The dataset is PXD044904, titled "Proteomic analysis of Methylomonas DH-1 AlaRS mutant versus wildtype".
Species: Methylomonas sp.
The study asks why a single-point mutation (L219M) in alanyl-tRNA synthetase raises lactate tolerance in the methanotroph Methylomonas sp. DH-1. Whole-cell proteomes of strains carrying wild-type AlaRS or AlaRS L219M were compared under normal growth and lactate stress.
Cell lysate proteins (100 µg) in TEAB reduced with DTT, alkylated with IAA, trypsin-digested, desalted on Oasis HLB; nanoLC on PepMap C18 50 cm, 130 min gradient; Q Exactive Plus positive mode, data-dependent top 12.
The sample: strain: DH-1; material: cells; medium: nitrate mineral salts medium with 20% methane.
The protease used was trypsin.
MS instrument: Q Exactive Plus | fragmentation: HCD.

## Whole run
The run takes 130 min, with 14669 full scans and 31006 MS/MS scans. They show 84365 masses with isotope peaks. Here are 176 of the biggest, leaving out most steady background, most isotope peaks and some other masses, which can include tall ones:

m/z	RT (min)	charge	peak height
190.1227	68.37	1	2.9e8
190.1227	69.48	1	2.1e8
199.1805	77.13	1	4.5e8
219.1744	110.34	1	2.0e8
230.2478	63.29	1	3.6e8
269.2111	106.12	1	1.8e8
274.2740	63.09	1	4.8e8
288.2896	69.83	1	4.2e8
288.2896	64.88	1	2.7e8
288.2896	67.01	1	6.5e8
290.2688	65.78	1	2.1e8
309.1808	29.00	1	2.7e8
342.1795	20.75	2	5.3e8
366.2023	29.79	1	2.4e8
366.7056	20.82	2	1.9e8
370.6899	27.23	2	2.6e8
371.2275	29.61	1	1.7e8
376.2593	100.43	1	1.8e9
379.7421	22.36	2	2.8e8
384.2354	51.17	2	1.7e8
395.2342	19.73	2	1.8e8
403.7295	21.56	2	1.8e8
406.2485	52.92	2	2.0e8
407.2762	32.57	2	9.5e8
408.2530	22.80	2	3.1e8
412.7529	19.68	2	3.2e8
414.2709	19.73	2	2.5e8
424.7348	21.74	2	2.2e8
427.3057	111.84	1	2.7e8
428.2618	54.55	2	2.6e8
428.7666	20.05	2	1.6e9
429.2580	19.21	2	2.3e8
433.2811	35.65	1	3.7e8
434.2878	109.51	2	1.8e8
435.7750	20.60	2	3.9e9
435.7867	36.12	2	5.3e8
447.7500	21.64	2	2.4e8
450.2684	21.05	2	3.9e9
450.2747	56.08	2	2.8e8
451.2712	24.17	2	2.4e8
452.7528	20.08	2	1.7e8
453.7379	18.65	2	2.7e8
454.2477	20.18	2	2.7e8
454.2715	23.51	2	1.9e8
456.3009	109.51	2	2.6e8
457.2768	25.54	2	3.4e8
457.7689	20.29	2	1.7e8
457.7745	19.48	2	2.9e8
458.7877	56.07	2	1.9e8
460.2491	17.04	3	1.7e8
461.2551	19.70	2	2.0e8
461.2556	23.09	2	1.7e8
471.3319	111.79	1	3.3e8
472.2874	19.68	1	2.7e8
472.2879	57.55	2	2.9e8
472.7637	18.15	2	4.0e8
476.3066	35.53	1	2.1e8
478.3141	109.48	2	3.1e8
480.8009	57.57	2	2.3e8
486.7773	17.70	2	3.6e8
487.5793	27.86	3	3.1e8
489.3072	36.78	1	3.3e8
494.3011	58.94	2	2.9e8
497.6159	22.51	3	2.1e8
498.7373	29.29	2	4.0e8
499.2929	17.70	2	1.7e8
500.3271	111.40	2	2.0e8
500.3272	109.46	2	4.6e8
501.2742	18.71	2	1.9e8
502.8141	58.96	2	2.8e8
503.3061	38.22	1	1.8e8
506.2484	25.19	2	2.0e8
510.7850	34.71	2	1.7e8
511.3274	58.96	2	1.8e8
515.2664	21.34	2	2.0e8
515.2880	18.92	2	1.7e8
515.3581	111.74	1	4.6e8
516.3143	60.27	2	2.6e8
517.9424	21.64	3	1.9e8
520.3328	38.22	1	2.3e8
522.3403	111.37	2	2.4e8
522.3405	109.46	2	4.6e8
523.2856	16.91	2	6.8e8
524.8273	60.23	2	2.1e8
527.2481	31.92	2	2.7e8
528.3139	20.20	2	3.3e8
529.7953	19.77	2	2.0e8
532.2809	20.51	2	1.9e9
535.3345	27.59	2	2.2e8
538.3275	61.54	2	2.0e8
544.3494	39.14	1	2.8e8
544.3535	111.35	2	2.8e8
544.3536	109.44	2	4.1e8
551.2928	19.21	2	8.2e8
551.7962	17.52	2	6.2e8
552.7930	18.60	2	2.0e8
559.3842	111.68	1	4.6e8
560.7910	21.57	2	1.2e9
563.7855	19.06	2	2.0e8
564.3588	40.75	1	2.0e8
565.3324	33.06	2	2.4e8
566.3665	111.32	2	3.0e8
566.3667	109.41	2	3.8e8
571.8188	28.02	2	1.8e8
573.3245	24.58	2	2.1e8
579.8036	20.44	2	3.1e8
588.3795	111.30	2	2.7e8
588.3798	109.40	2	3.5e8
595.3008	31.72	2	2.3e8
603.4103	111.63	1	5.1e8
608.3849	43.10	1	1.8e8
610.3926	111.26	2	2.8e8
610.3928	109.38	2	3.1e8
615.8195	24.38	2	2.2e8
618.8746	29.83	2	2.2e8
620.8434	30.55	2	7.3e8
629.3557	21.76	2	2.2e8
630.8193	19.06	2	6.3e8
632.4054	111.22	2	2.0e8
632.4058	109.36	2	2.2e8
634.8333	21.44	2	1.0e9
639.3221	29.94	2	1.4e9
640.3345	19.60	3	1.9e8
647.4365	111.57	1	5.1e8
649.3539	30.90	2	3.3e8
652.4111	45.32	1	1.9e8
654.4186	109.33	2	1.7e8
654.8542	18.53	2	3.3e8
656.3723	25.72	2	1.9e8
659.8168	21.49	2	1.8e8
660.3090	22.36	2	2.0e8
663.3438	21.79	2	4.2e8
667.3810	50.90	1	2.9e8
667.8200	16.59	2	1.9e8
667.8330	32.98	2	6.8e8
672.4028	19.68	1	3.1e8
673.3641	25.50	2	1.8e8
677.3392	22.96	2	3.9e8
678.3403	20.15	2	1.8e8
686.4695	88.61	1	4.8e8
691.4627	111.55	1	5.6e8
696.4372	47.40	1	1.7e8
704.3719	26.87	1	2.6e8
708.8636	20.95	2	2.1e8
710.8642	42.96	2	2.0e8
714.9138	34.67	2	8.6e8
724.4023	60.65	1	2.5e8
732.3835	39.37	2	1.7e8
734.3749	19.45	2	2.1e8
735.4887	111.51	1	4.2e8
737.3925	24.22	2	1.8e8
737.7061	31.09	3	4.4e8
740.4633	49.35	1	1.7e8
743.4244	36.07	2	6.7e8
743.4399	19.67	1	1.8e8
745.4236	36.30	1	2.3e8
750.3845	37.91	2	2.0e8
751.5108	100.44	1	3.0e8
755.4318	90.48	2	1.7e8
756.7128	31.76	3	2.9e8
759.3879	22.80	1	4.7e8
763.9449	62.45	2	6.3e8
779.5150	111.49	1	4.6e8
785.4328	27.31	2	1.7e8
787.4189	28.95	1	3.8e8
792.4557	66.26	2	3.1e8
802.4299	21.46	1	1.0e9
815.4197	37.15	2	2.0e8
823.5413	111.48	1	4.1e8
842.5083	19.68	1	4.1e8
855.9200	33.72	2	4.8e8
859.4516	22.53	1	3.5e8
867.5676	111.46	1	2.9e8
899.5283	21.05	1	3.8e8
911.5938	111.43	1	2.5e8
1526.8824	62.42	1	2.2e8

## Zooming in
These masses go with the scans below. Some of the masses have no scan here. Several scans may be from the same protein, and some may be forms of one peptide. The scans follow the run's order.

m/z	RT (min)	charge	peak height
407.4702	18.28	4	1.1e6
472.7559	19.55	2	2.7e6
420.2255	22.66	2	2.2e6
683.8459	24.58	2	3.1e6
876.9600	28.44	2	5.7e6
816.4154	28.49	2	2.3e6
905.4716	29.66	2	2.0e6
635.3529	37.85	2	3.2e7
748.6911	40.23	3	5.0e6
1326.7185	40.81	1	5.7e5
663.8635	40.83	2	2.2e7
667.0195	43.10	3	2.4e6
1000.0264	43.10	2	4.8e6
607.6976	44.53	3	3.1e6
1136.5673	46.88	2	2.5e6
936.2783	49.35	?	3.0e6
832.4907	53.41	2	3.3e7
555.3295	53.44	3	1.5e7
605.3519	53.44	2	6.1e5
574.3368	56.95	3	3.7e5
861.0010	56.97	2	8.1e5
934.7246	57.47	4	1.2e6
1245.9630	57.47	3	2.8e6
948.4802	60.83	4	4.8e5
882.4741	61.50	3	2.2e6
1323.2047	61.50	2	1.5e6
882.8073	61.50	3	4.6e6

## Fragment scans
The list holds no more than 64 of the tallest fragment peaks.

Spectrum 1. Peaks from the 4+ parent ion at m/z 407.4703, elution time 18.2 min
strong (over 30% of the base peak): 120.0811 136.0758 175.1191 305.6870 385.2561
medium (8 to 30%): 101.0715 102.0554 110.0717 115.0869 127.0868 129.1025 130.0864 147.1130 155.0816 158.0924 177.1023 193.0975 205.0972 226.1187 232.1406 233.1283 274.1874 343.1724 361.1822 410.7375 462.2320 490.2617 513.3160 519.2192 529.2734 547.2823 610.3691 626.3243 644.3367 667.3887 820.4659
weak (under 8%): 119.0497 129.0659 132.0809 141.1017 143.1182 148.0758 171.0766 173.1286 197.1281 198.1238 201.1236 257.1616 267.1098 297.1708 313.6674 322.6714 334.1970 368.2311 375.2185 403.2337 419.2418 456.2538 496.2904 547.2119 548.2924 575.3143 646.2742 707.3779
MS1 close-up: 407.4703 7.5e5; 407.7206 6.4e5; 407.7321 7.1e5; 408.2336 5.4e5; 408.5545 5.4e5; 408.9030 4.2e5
Peptide: IKHEIGAAYPGSEVR
Estimated confidence: 99%
Next best: nothing close
Peaks accounted for:
mz,ion
102.0554,immonium E
110.0717,immonium H
127.0868,b3+++
136.0758,immonium Y
158.0924,y1-NH3+
175.1191,y1+
257.1616,y2-NH3+
274.1874,y2+
313.6674,y6-H2O++
322.6714,y6++
375.2185,b7++
403.2337,y3+
410.7375,b8++
490.2617,y4+
529.2734,y5-H2O+
547.2823,y5+
626.3243,y6-H2O+
644.3367,y6+
820.4659,b8+

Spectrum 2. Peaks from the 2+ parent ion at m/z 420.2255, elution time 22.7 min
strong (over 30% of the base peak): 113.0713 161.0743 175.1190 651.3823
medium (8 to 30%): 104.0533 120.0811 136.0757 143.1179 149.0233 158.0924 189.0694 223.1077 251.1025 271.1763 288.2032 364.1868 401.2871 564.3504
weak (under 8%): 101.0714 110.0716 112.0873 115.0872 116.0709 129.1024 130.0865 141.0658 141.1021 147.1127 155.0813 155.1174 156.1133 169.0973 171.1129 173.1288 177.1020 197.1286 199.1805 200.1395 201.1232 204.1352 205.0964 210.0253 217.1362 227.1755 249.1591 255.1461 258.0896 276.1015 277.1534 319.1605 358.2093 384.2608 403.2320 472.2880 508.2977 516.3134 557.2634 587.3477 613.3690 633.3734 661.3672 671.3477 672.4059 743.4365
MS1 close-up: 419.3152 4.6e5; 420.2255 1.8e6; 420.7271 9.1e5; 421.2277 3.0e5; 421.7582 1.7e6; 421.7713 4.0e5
Peptide: GMSYLIR
Estimated confidence: 99%
Next best: nothing close
Peaks accounted for:
mz,ion
104.0533,immonium M
112.0873,immonium R-NH3
136.0757,immonium Y
158.0924,y1-NH3+
161.0743,a2+
175.1190,y1+
189.0694,b2+
199.1805,LI-CO internal
223.1077,SY-CO internal
227.1755,LI internal
249.1591,YL-CO internal
251.1025,SY internal
258.0896,b3-H2O+
271.1763,y2-NH3+
276.1015,b3+
277.1534,YL internal
288.2032,y2+
364.1868,SYL internal
384.2608,y3-NH3+
401.2871,y3+
564.3504,y4+
633.3734,y5-H2O+
651.3823,y5+

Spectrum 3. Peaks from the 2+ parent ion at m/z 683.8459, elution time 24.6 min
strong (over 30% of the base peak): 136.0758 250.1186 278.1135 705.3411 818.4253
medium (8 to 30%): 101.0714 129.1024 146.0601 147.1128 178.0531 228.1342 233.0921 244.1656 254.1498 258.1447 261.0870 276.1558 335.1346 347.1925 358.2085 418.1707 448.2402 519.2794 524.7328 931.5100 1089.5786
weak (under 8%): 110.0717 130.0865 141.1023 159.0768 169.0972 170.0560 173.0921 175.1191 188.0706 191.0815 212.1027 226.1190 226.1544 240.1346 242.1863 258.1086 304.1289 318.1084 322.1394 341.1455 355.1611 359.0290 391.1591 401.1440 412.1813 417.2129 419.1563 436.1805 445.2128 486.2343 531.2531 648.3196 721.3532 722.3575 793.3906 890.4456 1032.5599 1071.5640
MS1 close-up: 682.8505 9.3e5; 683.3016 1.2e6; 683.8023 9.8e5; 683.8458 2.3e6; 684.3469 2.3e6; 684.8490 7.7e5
Peptide: NYGTLIGEATAEK
Estimated confidence: 99%
Next best: nothing close
Peaks accounted for:
mz,ion
129.1024,y1-H2O+
130.0865,y1-NH3+
136.0758,immonium Y
147.1128,y1+
159.0768,GT internal
173.0921,AT internal
250.1186,a2+
258.1086,GEA internal
258.1447,y2-H2O+
261.0870,b2-NH3+
276.1558,y2+
278.1135,b2+
304.1289,YGT-H2O internal
318.1084,b3-NH3+
322.1394,YGT internal
335.1346,b3+
347.1925,y3+
418.1707,b4-H2O+
419.1563,b4-NH3+
436.1805,b4+
448.2402,y4+
519.2794,y5+
531.2531,b5-H2O+
648.3196,y6+
705.3411,y7+
818.4253,y8+
931.5100,y9+
1032.5599,y10+
1071.5640,y11-H2O+
1089.5786,y11+

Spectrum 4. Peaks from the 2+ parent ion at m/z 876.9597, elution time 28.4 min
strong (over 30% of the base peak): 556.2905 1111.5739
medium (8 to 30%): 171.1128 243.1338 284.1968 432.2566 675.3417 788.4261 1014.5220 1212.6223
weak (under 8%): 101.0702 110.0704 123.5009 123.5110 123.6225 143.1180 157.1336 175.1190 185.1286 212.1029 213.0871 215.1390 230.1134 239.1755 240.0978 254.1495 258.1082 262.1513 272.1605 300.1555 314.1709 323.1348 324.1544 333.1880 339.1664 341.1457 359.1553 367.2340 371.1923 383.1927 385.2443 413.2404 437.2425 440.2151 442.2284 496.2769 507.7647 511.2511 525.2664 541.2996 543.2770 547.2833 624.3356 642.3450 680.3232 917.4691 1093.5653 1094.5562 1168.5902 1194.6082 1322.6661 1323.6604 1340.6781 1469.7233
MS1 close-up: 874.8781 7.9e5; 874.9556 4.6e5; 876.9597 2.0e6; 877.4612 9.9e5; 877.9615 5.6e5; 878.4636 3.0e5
Peptide: VALEQTPPELGADVASR
Estimated confidence: 99%
Next best: nothing close
Peaks accounted for:
mz,ion
101.0702,immonium Q
143.1180,a2+
157.1336,AL-CO internal
171.1128,b2+
175.1190,y1+
185.1286,AL internal
212.1029,QT-H2O internal
215.1390,LE-CO internal
230.1134,QT internal
240.0978,EQ-H2O internal
243.1338,LE internal
258.1082,EQ internal
262.1513,y2+
284.1968,b3+
300.1555,ELG internal
314.1709,ALE internal
324.1544,PPE internal
333.1880,y3+
341.1457,EQT-H2O internal
359.1553,EQT internal
371.1923,LEQ internal
385.2443,a4+
413.2404,b4+
432.2566,y4+
437.2425,PPEL internal
442.2284,ALEQ internal
507.7647,y10++
541.2996,b5+
547.2833,y5+
556.2905,y11++
624.3356,b6-H2O+
642.3450,b6+
675.3417,y7+
788.4261,y8+
917.4691,y9+
1014.5220,y10+
1093.5653,y11-H2O+
1094.5562,y11-NH3+
1111.5739,y11+
1194.6082,y12-H2O+
1212.6223,y12+
1322.6661,y13-H2O+
1323.6604,y13-NH3+
1340.6781,y13+
1469.7233,y14+

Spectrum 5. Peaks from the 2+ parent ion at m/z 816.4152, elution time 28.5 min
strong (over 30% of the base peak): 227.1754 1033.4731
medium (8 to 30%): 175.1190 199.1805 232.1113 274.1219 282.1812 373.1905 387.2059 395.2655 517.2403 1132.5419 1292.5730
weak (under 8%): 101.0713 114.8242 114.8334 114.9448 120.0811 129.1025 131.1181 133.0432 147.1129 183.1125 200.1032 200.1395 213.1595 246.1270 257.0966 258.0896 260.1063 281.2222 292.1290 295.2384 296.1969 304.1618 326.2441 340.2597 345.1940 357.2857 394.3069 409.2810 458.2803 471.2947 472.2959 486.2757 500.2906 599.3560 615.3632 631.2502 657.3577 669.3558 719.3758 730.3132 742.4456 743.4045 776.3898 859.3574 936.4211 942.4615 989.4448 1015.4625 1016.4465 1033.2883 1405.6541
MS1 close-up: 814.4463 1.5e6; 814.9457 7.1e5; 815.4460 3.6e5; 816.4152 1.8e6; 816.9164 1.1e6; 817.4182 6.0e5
Peptide: ILIC[+57.0215]VPC[+57.0215]GSTQVER
Estimated confidence: 99%
Next best: nothing close
Peaks accounted for:
mz,ion
101.0713,immonium Q
133.0432,immonium C(cam)
175.1190,y1+
199.1805,a2+
227.1754,b2+
232.1113,C[+57.0215]V-CO internal
246.1270,IC[+57.0215]-CO internal
258.0896,PC[+57.0215] internal
260.1063,C[+57.0215]V internal
274.1219,IC[+57.0215] internal
304.1618,y2+
340.2597,b3+
373.1905,IC[+57.0215]V internal
387.2059,LIC[+57.0215] internal
472.2959,a4+
486.2757,LIC[+57.0215]V internal
500.2906,b4+
517.2403,y9++
599.3560,b5+
631.2502,PC[+57.0215]GSTQ internal
776.3898,y7+
936.4211,y8+
1015.4625,y9-H2O+
1016.4465,y9-NH3+
1033.4731,y9+
1132.5419,y10+
1292.5730,y11+
1405.6541,y12+

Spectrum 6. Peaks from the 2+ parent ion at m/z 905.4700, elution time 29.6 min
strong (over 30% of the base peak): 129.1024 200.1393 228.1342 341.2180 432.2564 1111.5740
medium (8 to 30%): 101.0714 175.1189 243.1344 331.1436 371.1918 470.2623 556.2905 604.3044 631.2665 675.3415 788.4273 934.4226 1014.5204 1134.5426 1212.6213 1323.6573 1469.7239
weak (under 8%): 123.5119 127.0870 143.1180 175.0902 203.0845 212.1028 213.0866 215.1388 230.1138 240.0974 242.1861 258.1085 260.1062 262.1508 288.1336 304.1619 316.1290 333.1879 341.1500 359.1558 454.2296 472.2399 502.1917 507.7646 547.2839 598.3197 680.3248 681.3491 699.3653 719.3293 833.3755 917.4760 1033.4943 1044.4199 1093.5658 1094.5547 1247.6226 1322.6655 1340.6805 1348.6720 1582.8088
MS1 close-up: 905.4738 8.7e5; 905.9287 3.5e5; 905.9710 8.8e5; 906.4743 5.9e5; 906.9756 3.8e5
Relative to scan 4, this peptide measures about 57.02 Da heavier. Recurring here: scan 4's y9+, y10+, y10++, y11+, y11++, y12+, y13+ and y14+. Shifted by that mass: scan 4's b2+ to 228.1342, b3+ to 341.2180, b4+ to 470.2623, b5+ to 598.3197, b6+ to 699.3653.
Peptide: [+57.0215]-VALEQTPPELGADVASR
Estimated confidence: 70%
Next best: nothing close
Peaks accounted for:
mz,ion
101.0714,immonium Q
129.1024,a1+
175.1189,y1+
200.1393,a2+
212.1028,QT-H2O internal
215.1388,LE-CO internal
228.1342,b2+
230.1138,QT internal
240.0974,EQ-H2O internal
243.1344,LE internal
258.1085,EQ internal
262.1508,y2+
333.1879,y3+
341.2180,b3+
359.1558,EQT internal
371.1918,LEQ internal
432.2564,y4+
470.2623,b4+
472.2399,LEQT internal
507.7646,y10++
547.2839,y5+
556.2905,y11++
598.3197,b5+
675.3415,y7+
699.3653,b6+
788.4273,y8+
917.4760,y9+
1014.5204,y10+
1093.5658,y11-H2O+
1094.5547,y11-NH3+
1111.5740,y11+
1212.6213,y12+
1322.6655,y13-H2O+
1323.6573,y13-NH3+
1340.6805,y13+
1469.7239,y14+
1582.8088,y15+

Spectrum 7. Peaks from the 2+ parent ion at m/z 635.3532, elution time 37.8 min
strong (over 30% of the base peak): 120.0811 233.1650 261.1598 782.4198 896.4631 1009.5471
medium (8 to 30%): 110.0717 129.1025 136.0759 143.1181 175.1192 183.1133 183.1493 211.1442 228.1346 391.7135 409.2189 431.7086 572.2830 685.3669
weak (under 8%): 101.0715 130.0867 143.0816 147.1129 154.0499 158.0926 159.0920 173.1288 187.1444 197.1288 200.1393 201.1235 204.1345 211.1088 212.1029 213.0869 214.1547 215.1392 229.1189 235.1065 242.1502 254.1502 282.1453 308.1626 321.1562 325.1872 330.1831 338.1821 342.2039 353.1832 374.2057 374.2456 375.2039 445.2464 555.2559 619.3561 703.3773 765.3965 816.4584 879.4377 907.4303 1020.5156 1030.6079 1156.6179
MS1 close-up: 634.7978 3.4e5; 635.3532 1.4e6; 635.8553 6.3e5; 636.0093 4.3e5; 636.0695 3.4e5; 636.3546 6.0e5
Peptide: LFLNPIYAYR
Estimated confidence: 99%
Next best: nothing close
Peaks accounted for:
mz,ion
120.0811,immonium F
136.0759,immonium Y
158.0926,y1-NH3+
175.1192,y1+
183.1493,PI-CO internal
200.1393,LN-CO internal
211.1442,PI internal
212.1029,NP internal
228.1346,LN internal
233.1650,a2+
235.1065,YA internal
261.1598,b2+
321.1562,y2-NH3+
325.1872,LNP internal
338.1821,y2+
374.2057,PIY internal
374.2456,b3+
375.2039,FLN internal
391.7135,y6++
409.2189,y3+
445.2464,PIYA internal
555.2559,y4-NH3+
572.2830,y4+
685.3669,y5+
765.3965,y6-NH3+
782.4198,y6+
879.4377,y7-NH3+
896.4631,y7+
1009.5471,y8+
1156.6179,y9+

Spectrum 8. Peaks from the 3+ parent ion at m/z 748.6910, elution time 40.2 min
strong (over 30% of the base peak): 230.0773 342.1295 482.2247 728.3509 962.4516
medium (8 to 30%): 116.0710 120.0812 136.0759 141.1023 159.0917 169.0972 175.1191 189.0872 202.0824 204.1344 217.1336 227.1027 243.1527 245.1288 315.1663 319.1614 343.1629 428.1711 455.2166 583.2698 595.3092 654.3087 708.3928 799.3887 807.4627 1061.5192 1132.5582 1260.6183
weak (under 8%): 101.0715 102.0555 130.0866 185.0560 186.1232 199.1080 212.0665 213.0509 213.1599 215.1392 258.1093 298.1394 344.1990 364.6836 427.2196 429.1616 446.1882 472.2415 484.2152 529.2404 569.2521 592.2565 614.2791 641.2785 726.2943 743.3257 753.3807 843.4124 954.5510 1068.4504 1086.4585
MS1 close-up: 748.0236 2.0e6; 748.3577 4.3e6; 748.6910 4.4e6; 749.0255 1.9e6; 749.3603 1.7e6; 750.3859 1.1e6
Peptide: DNLWPEDLQAVYAPTMSHR at M+1
Estimated confidence: 99%
Next best: nothing close
Peaks accounted for:
mz,ion
101.0715,immonium Q
102.0555,immonium E
136.0759,immonium Y
141.1023,AP-CO internal
159.0917,immonium W
169.0972,AP internal
175.1191,y1+
199.1080,PT internal
202.0824,a2+
212.0665,b2-H2O+
213.0509,b2-NH3+
227.1027,PE internal
230.0773,b2+
315.1663,a3+
342.1295,PED internal
343.1629,b3+
364.6836,y6++
455.2166,PEDL internal
529.2404,b4+
583.2698,PEDLQ internal
654.3087,PEDLQA internal
728.3509,y6+
799.3887,y7+
962.4516,y8+
1061.5192,y9+
1132.5582,y10+
1260.6183,y11+

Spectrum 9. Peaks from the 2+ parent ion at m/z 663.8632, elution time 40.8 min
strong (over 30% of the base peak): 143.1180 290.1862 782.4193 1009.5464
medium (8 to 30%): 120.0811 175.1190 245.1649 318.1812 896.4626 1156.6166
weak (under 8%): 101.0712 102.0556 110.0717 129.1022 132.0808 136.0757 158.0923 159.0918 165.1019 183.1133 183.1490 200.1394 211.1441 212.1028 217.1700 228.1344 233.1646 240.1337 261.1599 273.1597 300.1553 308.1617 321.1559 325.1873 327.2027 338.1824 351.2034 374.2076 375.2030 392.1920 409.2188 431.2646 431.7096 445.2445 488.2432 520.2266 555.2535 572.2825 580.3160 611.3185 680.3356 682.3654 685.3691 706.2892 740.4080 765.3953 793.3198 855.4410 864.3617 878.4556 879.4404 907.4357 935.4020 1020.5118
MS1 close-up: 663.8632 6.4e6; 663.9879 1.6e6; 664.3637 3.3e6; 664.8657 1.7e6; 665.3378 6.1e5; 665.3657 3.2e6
Relative to scan 7, this peptide measures about 57.02 Da heavier. Shared peaks include scan 7's y2+, y3+, y4+, y5+, y6+, y7+, y8+ and y9+. Moved by the same mass: that scan's b2+ to 318.1812, b3+ to 431.2646.
Peptide: [+57.0215]-LFLNPIYAYR
Estimated confidence: 85%
Next best: nothing close
Peaks accounted for:
mz,ion
120.0811,immonium F
136.0757,immonium Y
143.1180,a1+
158.0923,y1-NH3+
175.1190,y1+
183.1490,PI-CO internal
200.1394,LN-CO internal
211.1441,PI internal
212.1028,NP internal
228.1344,LN internal
233.1646,FL-CO internal
261.1599,FL internal
290.1862,a2+
318.1812,b2+
321.1559,y2-NH3+
325.1873,LNP internal
338.1824,y2+
374.2076,PIY internal
375.2030,FLN internal
392.1920,y3-NH3+
409.2188,y3+
431.2646,b3+
445.2445,PIYA internal
555.2535,y4-NH3+
572.2825,y4+
685.3691,y5+
765.3953,y6-NH3+
782.4193,y6+
879.4404,y7-NH3+
896.4626,y7+
1009.5464,y8+
1156.6166,y9+

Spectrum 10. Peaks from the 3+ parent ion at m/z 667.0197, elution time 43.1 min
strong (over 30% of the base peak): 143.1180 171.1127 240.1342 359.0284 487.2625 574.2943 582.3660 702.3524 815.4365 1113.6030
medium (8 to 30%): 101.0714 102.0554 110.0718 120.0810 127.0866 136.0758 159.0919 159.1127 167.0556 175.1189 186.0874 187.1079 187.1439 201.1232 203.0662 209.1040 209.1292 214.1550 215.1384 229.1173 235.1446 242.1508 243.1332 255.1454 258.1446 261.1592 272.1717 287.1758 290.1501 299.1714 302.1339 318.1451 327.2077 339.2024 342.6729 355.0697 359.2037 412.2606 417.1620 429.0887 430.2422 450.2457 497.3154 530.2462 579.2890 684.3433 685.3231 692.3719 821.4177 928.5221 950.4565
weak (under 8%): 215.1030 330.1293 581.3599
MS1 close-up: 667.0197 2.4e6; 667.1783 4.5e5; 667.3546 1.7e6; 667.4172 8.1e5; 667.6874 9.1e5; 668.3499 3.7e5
Peptide: GISVSDVDIGQLLQSGASPR
Estimated confidence: 99%
Next best: nothing close
Peaks accounted for:
mz,ion
101.0714,immonium Q
143.1180,a2+
159.1127,SV-CO internal
171.1127,b2+
175.1189,y1+
186.0874,GQ internal
187.1079,SV internal
201.1232,IS internal
203.0662,SD internal
214.1550,QL-CO internal
215.1030,DV internal
229.1173,DI internal
240.1342,b3-H2O+
242.1508,QL internal
255.1454,y2-NH3+
258.1446,b3+
272.1717,y2+
299.1714,IGQ internal
302.1339,VSD internal
330.1293,DVD internal
339.2024,b4-H2O+
342.6729,y7-H2O++
359.2037,y3+
417.1620,SDVD internal
430.2422,y4+
487.2625,y5+
574.2943,y6+
684.3433,y7-H2O+
685.3231,y7-NH3+
702.3524,y7+
815.4365,y8+
928.5221,y9+
1113.6030,y11+

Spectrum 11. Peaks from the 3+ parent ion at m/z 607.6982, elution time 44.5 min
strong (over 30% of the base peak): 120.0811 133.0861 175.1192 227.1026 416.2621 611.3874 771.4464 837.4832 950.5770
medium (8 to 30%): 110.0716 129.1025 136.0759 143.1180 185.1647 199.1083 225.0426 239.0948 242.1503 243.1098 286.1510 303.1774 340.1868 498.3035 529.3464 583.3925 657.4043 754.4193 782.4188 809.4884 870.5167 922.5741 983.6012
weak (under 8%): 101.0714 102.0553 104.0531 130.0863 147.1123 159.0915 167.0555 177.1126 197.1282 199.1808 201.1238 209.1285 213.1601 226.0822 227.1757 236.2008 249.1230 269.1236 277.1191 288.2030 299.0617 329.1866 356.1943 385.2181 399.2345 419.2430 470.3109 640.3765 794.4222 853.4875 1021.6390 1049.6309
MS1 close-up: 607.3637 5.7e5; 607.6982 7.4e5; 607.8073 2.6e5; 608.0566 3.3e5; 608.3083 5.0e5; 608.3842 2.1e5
Peptide: REVLLPELVNQILQR at M+1
Estimated confidence: 99%
Next best: nothing close
Peaks accounted for:
mz,ion
101.0714,immonium Q
102.0553,immonium E
175.1192,y1+
185.1647,VL-CO internal
199.1083,PE-CO internal
199.1808,LL-CO internal
213.1601,VL internal
227.1026,PE internal
227.1757,LL internal
242.1503,QI internal
243.1098,NQ internal
269.1236,b2-NH3+
286.1510,b2+
303.1774,y2+
340.1868,LPE internal
356.1943,NQI internal
385.2181,b3+
399.2345,y3-NH3+
416.2621,y3+
419.2430,b7++
470.3109,a4+
498.3035,b4+
529.3464,y4+
583.3925,a5+
611.3874,b5+
640.3765,y5-NH3+
657.4043,y5+
754.4193,y6-NH3+
771.4464,y6+
809.4884,a7+
837.4832,b7+
853.4875,y7-NH3+
870.5167,y7+
983.6012,y8+
1021.6390,a9+
1049.6309,b9+

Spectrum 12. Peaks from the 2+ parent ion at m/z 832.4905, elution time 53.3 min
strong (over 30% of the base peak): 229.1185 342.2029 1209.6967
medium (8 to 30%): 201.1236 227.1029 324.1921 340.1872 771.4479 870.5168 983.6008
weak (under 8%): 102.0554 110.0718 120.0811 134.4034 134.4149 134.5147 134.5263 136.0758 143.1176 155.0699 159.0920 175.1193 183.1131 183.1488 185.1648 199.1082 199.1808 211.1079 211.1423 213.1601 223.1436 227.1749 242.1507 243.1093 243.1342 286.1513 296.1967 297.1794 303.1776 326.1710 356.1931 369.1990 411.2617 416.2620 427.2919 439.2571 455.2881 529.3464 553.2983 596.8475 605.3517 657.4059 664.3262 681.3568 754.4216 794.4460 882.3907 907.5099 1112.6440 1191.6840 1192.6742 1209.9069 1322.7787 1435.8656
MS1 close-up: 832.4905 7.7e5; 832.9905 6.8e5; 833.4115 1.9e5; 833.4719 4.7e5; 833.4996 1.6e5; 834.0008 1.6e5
Peptide: EVLLPELVNQILQR
Estimated confidence: 99%
Next best: nothing close
Peaks accounted for:
mz,ion
102.0554,a1+
175.1193,y1+
183.1488,LP-CO internal
185.1648,VL-CO internal
199.1082,PE-CO internal
199.1808,LL-CO internal
201.1236,a2+
211.1079,b2-H2O+
211.1423,LP internal
213.1601,VL internal
227.1029,PE internal
227.1749,LL internal
229.1185,b2+
242.1507,QI internal
243.1093,NQ internal
243.1342,EL internal
286.1513,y2-NH3+
303.1776,y2+
324.1921,b3-H2O+
340.1872,LPE internal
342.2029,b3+
356.1931,NQI internal
416.2620,y3+
427.2919,a4+
439.2571,PELV internal
455.2881,b4+
529.3464,y4+
553.2983,PELVN internal
605.3517,y10++
657.4059,y5+
681.3568,PELVNQ internal
754.4216,y6-NH3+
771.4479,y6+
870.5168,y7+
983.6008,y8+
1112.6440,y9+
1191.6840,y10-H2O+
1192.6742,y10-NH3+
1209.6967,y10+
1322.7787,y11+
1435.8656,y12+

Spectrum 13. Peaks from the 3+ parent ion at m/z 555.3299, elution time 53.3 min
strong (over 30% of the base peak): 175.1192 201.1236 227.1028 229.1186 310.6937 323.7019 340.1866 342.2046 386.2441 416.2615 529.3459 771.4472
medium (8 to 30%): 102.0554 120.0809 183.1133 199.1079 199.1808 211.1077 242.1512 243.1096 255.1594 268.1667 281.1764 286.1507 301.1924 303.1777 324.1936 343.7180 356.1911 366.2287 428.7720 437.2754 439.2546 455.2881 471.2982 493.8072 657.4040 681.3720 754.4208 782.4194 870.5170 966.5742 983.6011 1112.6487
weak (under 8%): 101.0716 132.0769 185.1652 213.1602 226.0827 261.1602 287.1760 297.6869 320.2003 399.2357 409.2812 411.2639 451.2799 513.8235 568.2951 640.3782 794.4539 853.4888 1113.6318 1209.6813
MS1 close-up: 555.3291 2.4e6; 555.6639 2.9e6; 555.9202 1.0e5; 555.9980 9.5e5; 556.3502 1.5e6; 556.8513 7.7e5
The same neutral mass as scan 12, in a different charge state and at about the same time. The peaks in common include that scan's y2+, y3+, y4+, y5+, y6+, y7+, y8+ and y9+.
Peptide: EVLLPELVNQILQR
Estimated confidence: 99%
Next best: nothing close
Peaks accounted for:
mz,ion
101.0716,immonium Q
102.0554,a1+
175.1192,y1+
185.1652,VL-CO internal
199.1079,PE-CO internal
201.1236,a2+
211.1077,b2-H2O+
213.1602,VL internal
227.1028,PE internal
229.1186,b2+
242.1512,QI internal
243.1096,NQ internal
286.1507,y2-NH3+
303.1777,y2+
324.1936,b3-H2O+
340.1866,LPE internal
342.2046,b3+
356.1911,NQI internal
399.2357,y3-NH3+
416.2615,y3+
437.2754,b4-H2O+
439.2546,PELV internal
455.2881,b4+
529.3459,y4+
640.3782,y5-NH3+
657.4040,y5+
754.4208,y6-NH3+
771.4472,y6+
853.4888,y7-NH3+
870.5170,y7+
966.5742,y8-NH3+
983.6011,y8+
1112.6487,y9+

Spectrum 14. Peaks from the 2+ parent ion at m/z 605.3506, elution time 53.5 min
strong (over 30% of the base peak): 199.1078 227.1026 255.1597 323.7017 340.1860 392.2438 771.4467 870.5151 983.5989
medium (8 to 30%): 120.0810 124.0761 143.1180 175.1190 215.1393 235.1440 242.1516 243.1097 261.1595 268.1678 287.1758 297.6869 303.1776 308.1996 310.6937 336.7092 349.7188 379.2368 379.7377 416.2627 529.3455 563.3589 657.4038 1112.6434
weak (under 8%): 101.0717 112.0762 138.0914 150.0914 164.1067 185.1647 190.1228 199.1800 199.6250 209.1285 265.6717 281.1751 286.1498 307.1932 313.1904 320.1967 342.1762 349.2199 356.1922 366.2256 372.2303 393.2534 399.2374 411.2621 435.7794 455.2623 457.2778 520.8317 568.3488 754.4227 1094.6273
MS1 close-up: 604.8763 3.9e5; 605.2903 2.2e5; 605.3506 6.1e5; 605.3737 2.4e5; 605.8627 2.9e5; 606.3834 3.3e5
Relative to scan 12, the neutral mass is about 454.28 Da lighter. The two peak together, so the shorter may have broken off the longer in the ion source. Shared peaks include scan 12's y2+, y3+, y4+, y5+, y6+, y7+, y8+ and y9+.
Peptide: PELVNQILQR
Estimated confidence: 99%
Next best: nothing close
Peaks accounted for:
mz,ion
101.0717,immonium Q
175.1190,y1+
199.1078,a2+
227.1026,b2+
242.1516,QI internal
243.1097,NQ internal
286.1498,y2-NH3+
303.1776,y2+
340.1860,b3+
342.1762,VNQ internal
356.1922,NQI internal
399.2374,y3-NH3+
416.2627,y3+
455.2623,LVNQ internal
529.3455,y4+
657.4038,y5+
754.4227,y6-NH3+
771.4467,y6+
870.5151,y7+
983.5989,y8+
1094.6273,y9-H2O+
1112.6434,y9+

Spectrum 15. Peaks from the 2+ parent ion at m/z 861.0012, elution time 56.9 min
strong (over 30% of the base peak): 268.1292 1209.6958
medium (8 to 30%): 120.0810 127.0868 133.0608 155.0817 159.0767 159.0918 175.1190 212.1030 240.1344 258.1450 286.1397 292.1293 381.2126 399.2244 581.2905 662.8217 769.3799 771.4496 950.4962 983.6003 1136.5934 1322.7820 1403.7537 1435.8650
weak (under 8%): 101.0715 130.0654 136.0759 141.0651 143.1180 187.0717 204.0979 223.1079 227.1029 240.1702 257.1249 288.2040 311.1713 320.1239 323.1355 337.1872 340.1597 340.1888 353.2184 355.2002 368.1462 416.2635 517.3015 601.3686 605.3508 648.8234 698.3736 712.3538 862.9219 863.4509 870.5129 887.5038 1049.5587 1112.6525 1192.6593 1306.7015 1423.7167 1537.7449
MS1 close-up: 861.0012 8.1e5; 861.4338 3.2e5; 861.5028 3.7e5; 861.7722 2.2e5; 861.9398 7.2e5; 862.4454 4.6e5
Relative to scan 13, the neutral mass is about 57.02 Da heavier. Shared peaks include that scan's y1+, y3+, y6+, y7+, y8+ and y9+. Shifted by that mass: scan 13's b2+ to 286.1397, b3+ to 399.2244.
Peptide: [+57.0215]-EVLLPELVNQILQR
Estimated confidence: 55%
Next best: E[+57.0215]VLLPELVNQILQR, 30%
The peaks do not settle the modification site.
Peaks accounted for (first sequence):
mz,ion
101.0715,immonium Q
159.0767,a1+
175.1190,y1+
187.0717,b1+
227.1029,PE internal
258.1450,a2+
268.1292,b2-H2O+
286.1397,b2+
340.1888,LPE internal
381.2126,b3-H2O+
399.2244,b3+
416.2635,y3+
605.3508,y10++
771.4496,y6+
870.5129,y7+
983.6003,y8+
1112.6525,y9+
1192.6593,b10+
1209.6958,y10+
1322.7820,y11+
1435.8650,y12+

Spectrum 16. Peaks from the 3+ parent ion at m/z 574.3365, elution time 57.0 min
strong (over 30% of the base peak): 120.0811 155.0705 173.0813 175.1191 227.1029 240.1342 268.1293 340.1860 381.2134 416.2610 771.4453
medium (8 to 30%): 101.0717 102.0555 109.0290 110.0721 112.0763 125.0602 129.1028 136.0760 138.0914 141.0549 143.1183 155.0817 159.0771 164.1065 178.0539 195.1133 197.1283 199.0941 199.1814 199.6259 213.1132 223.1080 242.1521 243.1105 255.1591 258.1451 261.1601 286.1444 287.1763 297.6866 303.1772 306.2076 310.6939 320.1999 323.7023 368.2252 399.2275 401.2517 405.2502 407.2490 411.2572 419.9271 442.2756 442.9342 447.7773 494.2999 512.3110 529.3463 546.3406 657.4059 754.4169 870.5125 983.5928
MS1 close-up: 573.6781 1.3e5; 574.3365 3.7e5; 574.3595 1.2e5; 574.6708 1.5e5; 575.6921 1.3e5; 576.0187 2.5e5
Peptide: E[+57.0215]VLLPELVNQILQR
Estimated confidence: 40%
Next best: [+57.0215]-EVLLPELVNQILQR, 15%
The peaks do not settle the modification site.
Peaks accounted for (first sequence):
mz,ion
101.0717,immonium Q
102.0555,immonium E
159.0771,a1+
175.1191,y1+
227.1029,PE internal
242.1521,QI internal
243.1105,NQ internal
258.1451,a2+
268.1293,b2-H2O+
286.1444,b2+
303.1772,y2+
340.1860,LPE internal
381.2134,b3-H2O+
399.2275,b3+
416.2610,y3+
494.2999,b4-H2O+
512.3110,b4+
529.3463,y4+
657.4059,y5+
754.4169,y6-NH3+
771.4453,y6+
870.5125,y7+
983.5928,y8+

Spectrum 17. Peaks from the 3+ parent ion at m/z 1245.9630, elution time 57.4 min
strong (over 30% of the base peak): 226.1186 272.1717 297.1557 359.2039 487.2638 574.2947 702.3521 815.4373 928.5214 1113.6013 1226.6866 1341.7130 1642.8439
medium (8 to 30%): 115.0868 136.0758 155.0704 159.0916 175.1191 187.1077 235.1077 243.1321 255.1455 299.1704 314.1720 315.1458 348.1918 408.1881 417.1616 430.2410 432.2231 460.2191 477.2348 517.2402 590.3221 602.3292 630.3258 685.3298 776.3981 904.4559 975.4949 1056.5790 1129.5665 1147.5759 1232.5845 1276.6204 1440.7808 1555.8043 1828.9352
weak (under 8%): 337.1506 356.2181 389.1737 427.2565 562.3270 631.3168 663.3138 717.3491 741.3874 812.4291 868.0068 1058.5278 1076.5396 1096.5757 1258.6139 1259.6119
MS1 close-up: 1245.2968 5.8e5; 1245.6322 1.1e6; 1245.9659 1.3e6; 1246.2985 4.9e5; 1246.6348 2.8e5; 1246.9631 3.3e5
Peptide: YALELWQATAEPQAYGISVSDVDIGQLLQSGASPR at M+2
Estimated confidence: 98%
Next best: nothing close
Peaks accounted for:
mz,ion
136.0758,immonium Y
159.0916,immonium W
175.1191,y1+
187.1077,SV internal
226.1186,PQ internal
235.1077,b2+
243.1321,LE internal
255.1455,y2-NH3+
272.1717,y2+
297.1557,PQA internal
299.1704,IGQ internal
314.1720,ALE internal
315.1458,WQ internal
348.1918,b3+
356.2181,LEL internal
359.2039,y3+
417.1616,SDVD internal
427.2565,ALEL internal
430.2410,y4+
460.2191,PQAY internal
477.2348,b4+
487.2638,y5+
517.2402,PQAYG internal
562.3270,a5+
574.2947,y6+
590.3221,b5+
630.3258,PQAYGI internal
685.3298,y7-NH3+
702.3521,y7+
776.3981,b6+
815.4373,y8+
904.4559,b7+
928.5214,y9+
975.4949,b8+
1056.5790,y10+
1058.5278,b9-H2O+
1076.5396,b9+
1096.5757,y11-NH3+
1113.6013,y11+
1129.5665,b10-H2O+
1147.5759,b10+
1226.6866,y12+
1258.6139,b11-H2O+
1259.6119,b11-H2O+ isotope
1276.6204,b11+
1341.7130,y13+
1440.7808,y14+
1555.8043,y15+
1642.8439,y16+
1828.9352,y18+

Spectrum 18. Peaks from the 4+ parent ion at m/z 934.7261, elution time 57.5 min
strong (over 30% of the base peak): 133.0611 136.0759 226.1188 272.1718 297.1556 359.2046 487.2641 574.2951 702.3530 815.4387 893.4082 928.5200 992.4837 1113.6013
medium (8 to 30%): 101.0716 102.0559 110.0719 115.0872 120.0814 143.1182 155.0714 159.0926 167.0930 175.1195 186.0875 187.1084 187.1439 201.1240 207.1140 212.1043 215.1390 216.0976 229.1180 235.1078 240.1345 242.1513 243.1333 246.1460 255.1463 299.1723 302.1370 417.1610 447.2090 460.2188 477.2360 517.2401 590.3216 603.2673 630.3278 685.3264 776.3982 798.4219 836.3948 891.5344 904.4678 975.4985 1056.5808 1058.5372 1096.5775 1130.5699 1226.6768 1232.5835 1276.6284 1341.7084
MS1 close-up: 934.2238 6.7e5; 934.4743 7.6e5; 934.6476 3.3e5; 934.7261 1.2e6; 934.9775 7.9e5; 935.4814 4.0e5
Peptide: YALELWQATAEPQAYGISVSDVDIGQLLQSGASPR at M+2
Estimated confidence: 99%
Next best: nothing close
Peaks accounted for:
mz,ion
101.0716,immonium Q
102.0559,immonium E
136.0759,immonium Y
159.0926,immonium W
175.1195,y1+
186.0875,GQ internal
187.1084,SV internal
201.1240,IS internal
207.1140,a2+
215.1390,LE-CO internal
216.0976,QS internal
226.1188,PQ internal
229.1180,DI internal
235.1078,b2+
242.1513,QL internal
243.1333,LE internal
255.1463,y2-NH3+
272.1718,y2+
297.1556,PQA internal
299.1723,IGQ internal
302.1370,TAE internal
359.2046,y3+
417.1610,SDVD internal
460.2188,PQAY internal
477.2360,b4+
487.2641,y5+
517.2401,PQAYG internal
574.2951,y6+
590.3216,b5+
630.3278,PQAYGI internal
685.3264,y7-NH3+
702.3530,y7+
776.3982,b6+
815.4387,y8+
904.4678,b7+
928.5200,y9+
975.4985,b8+
1056.5808,y10+
1058.5372,b9-H2O+
1096.5775,y11-NH3+
1113.6013,y11+
1226.6768,y12+
1276.6284,b11+
1341.7084,y13+

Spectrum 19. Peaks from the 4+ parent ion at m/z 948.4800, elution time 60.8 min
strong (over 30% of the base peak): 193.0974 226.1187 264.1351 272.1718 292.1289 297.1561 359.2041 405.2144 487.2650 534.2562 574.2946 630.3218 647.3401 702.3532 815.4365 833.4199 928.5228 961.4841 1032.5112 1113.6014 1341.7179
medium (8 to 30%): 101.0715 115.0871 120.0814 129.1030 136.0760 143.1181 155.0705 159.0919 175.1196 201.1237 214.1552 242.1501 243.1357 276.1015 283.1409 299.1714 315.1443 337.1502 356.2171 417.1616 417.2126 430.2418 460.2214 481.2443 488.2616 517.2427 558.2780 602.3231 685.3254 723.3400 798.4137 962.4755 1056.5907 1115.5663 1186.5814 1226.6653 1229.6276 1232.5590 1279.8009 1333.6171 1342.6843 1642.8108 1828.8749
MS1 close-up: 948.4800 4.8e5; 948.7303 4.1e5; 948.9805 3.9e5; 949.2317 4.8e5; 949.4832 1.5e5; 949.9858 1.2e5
Compared with scan 10, the neutral mass is about 1791.85 Da heavier. Shared peaks include that scan's y3+, y4+, y5+, y6+, y7+, y8+, y9+ and y11+.
Peptide: [+57.0215]-YALELWQATAEPQAYGISVSDVDIGQLLQSGASPR
Estimated confidence: 70%
Next best: nothing close
Peaks accounted for:
mz,ion
101.0715,immonium Q
136.0760,immonium Y
159.0919,immonium W
175.1196,y1+
193.0974,a1+
201.1237,IS internal
214.1552,QL-CO internal
226.1187,PQ internal
242.1501,QL internal
243.1357,LE internal
264.1351,a2+
272.1718,y2+
292.1289,b2+
297.1561,PQA internal
299.1714,IGQ internal
315.1443,WQ internal
356.2171,LEL internal
359.2041,y3+
405.2144,b3+
417.1616,SDVD internal
430.2418,y4+
460.2214,PQAY internal
487.2650,y5+
517.2427,PQAYG internal
534.2562,b4+
574.2946,y6+
630.3218,PQAYGI internal
647.3401,b5+
685.3254,y7-NH3+
702.3532,y7+
798.4137,y8-NH3+
815.4365,y8+
833.4199,b6+
928.5228,y9+
961.4841,b7+
1032.5112,b8+
1056.5907,y10+
1113.6014,y11+
1186.5814,b10-H2O+
1229.6276,y24++
1341.7179,y13+

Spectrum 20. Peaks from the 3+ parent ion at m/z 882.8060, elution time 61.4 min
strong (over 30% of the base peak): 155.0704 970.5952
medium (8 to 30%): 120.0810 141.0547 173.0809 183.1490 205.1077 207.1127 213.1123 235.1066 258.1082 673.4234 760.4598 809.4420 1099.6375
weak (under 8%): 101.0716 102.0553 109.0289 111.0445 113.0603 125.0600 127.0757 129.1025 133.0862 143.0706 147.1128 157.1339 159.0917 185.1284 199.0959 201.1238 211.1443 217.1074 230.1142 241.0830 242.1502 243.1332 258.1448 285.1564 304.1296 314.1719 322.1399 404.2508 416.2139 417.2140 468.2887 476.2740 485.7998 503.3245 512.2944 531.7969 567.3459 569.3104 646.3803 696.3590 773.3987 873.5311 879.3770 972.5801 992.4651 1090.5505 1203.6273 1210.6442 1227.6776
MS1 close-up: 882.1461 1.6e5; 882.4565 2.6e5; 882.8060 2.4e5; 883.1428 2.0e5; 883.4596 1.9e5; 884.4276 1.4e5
Peptide: SFSLNSNEILEALQEPLSGIVSAVK at M+1
Estimated confidence: 99%
Next best: nothing close
Peaks accounted for:
mz,ion
101.0716,immonium Q
102.0553,immonium E
120.0810,immonium F
129.1025,y1-H2O+
147.1128,y1+
207.1127,a2+
235.1066,b2+
258.1448,LSG internal
304.1296,b3-H2O+
314.1719,LEA internal
322.1399,b3+
404.2508,y4+
417.2140,b4-H2O+
485.7998,y10++
503.3245,y5+
567.3459,PLSGIV internal
673.4234,y7+
760.4598,y8+
873.5311,y9+
879.3770,b8+
970.5952,y10+
992.4651,b9+
1099.6375,y11+
1227.6776,y12+

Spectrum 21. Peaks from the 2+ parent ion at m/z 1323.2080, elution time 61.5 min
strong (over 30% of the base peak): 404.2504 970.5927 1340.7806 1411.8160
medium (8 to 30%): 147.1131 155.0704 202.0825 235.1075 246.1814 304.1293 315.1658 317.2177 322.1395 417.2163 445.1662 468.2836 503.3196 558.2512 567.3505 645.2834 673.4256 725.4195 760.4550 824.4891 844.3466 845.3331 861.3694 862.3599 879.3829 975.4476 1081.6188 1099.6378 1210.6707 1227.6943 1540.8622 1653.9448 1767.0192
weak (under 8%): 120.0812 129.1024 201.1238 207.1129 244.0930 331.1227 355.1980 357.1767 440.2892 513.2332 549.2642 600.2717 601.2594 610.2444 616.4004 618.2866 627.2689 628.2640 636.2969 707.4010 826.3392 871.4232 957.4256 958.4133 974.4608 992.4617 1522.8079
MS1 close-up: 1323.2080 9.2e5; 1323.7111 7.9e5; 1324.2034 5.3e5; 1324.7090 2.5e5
Peptide: SFSLNSNEILEALQEPLSGIVSAVK
Estimated confidence: 99%
Next best: nothing close
Peaks accounted for:
mz,ion
120.0812,immonium F
129.1024,y1-H2O+
147.1131,y1+
201.1238,SL internal
202.0825,NS internal
207.1129,a2+
235.1075,b2+
244.0930,NE internal
246.1814,y2+
304.1293,b3-H2O+
315.1658,SLN internal
317.2177,y3+
322.1395,b3+
331.1227,SNE internal
355.1980,PLSG internal
357.1767,NEI internal
404.2504,y4+
417.2163,b4-H2O+
445.1662,NSNE internal
468.2836,PLSGI internal
503.3196,y5+
549.2642,b5+
567.3505,PLSGIV internal
616.4004,y6+
618.2866,b6-H2O+
636.2969,b6+
673.4256,y7+
760.4550,y8+
861.3694,b8-H2O+
862.3599,b8-NH3+
879.3829,b8+
970.5927,y10+
974.4608,b9-H2O+
975.4476,b9-NH3+
992.4617,b9+
1081.6188,y11-H2O+
1099.6378,y11+
1210.6707,y12-NH3+
1227.6943,y12+
1340.7806,y13+
1411.8160,y14+
1540.8622,y15+
1653.9448,y16+
1767.0192,y17+

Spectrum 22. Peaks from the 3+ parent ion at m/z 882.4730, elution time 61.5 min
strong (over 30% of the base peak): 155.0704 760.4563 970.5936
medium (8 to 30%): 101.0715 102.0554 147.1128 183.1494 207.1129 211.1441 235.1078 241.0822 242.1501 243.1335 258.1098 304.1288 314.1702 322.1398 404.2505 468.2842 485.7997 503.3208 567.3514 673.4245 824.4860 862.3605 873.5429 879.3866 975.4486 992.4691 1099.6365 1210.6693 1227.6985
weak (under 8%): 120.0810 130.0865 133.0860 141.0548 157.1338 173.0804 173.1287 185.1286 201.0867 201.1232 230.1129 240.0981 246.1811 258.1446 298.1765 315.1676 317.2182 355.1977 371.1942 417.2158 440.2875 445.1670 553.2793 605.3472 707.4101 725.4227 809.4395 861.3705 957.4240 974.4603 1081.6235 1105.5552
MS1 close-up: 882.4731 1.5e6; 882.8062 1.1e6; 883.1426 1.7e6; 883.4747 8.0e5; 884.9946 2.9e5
Same neutral mass as scan 21, in a different charge state and at about the same time. The peaks in common include that scan's y3+, y4+, y5+, y7+, y8+, y10+, y11+ and y12+.
Peptide: SFSLNSNEILEALQEPLSGIVSAVK
Estimated confidence: 99%
Next best: nothing close
Peaks accounted for:
mz,ion
101.0715,immonium Q
102.0554,immonium E
120.0810,immonium F
130.0865,y1-NH3+
147.1128,y1+
157.1338,AL-CO internal
173.1287,SL-CO internal
183.1494,PL-CO internal
185.1286,AL internal
201.0867,EA internal
201.1232,SL internal
207.1129,a2+
211.1441,PL internal
230.1129,QE-CO internal
235.1078,b2+
240.0981,QE-H2O internal
242.1501,LQ internal
243.1335,EI internal
246.1811,y2+
258.1098,QE internal
258.1446,LSG internal
298.1765,PLS internal
304.1288,b3-H2O+
314.1702,LEA internal
315.1676,SLN internal
317.2182,y3+
322.1398,b3+
355.1977,PLSG internal
371.1942,LQE internal
404.2505,y4+
417.2158,b4-H2O+
445.1670,NSNE internal
468.2842,PLSGI internal
485.7997,y10++
503.3208,y5+
567.3514,PLSGIV internal
605.3472,y12-H2O++
673.4245,y7+
760.4563,y8+
861.3705,b8-H2O+
862.3605,b8-NH3+
873.5429,y9+
879.3866,b8+
970.5936,y10+
974.4603,b9-H2O+
975.4486,b9-NH3+
992.4691,b9+
1081.6235,y11-H2O+
1099.6365,y11+
1105.5552,b10+
1210.6693,y12-NH3+
1227.6985,y12+

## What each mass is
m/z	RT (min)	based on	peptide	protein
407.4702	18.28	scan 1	IKHEIGAAYPGSEVR	mreB
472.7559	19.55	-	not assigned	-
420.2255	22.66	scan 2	GMSYLIR	AAA family ATPase (A0AA91D7W5)
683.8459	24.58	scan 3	NYGTLIGEATAEK	mreB
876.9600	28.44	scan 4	VALEQTPPELGADVASR	mreB
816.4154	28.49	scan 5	ILIC[+57.0215]VPC[+57.0215]GSTQVER	mreB
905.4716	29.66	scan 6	[+57.0215]-VALEQTPPELGADVASR (uncertain)	mreB, if the peptide is right
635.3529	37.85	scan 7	LFLNPIYAYR	AAA family ATPase (A0AA91D7W5)
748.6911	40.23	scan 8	DNLWPEDLQAVYAPTMSHR at M+1	AAA family ATPase (A0AA91D7W5)
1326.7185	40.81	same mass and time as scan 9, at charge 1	[+57.0215]-LFLNPIYAYR	AAA family ATPase (A0AA91D7W5)
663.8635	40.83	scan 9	[+57.0215]-LFLNPIYAYR	AAA family ATPase (A0AA91D7W5)
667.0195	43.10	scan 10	GISVSDVDIGQLLQSGASPR	AAA family ATPase (A0AA91D7W5)
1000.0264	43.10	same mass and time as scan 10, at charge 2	GISVSDVDIGQLLQSGASPR	AAA family ATPase (A0AA91D7W5)
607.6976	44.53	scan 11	REVLLPELVNQILQR at M+1	AAA family ATPase (A0AA91D7W5)
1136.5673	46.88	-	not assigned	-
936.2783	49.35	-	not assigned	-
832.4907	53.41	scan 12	EVLLPELVNQILQR	AAA family ATPase (A0AA91D7W5)
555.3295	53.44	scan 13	EVLLPELVNQILQR	AAA family ATPase (A0AA91D7W5)
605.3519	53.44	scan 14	PELVNQILQR	AAA family ATPase (A0AA91D7W5)
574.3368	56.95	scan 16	E[+57.0215]VLLPELVNQILQR (only a guess)	AAA family ATPase (A0AA91D7W5), if the peptide is right
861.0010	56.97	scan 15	[+57.0215]-EVLLPELVNQILQR (site uncertain)	AAA family ATPase (A0AA91D7W5)
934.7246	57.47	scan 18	YALELWQATAEPQAYGISVSDVDIGQLLQSGASPR at M+2	AAA family ATPase (A0AA91D7W5)
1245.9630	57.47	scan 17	YALELWQATAEPQAYGISVSDVDIGQLLQSGASPR at M+2	AAA family ATPase (A0AA91D7W5)
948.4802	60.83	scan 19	[+57.0215]-YALELWQATAEPQAYGISVSDVDIGQLLQSGASPR (uncertain)	AAA family ATPase (A0AA91D7W5), if the peptide is right
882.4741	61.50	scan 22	SFSLNSNEILEALQEPLSGIVSAVK	mreB
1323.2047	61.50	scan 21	SFSLNSNEILEALQEPLSGIVSAVK	mreB
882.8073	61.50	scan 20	SFSLNSNEILEALQEPLSGIVSAVK at M+1	mreB

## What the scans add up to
- Scans 1, 3, 4, 5, 20, 21 and 22: 5 peptides of Cell shape-determining protein MreB (mreB, A0A177PI38, Methylomonas koyamae). These scans cover residues 110-123, 205-232 and 248-289 of its 347 residues. Scan 6 may belong here too.
- Scans 2, 7, 8, 9, 10, 11, 12, 13, 14, 15, 17 and 18: 8 peptides of AAA family ATPase (A1356_03200, A0AA91D7W5, Methylomonas koyamae). These scans cover residues 239-280 and 292-335 of its 339 residues. Scans 16 and 19 may belong here too.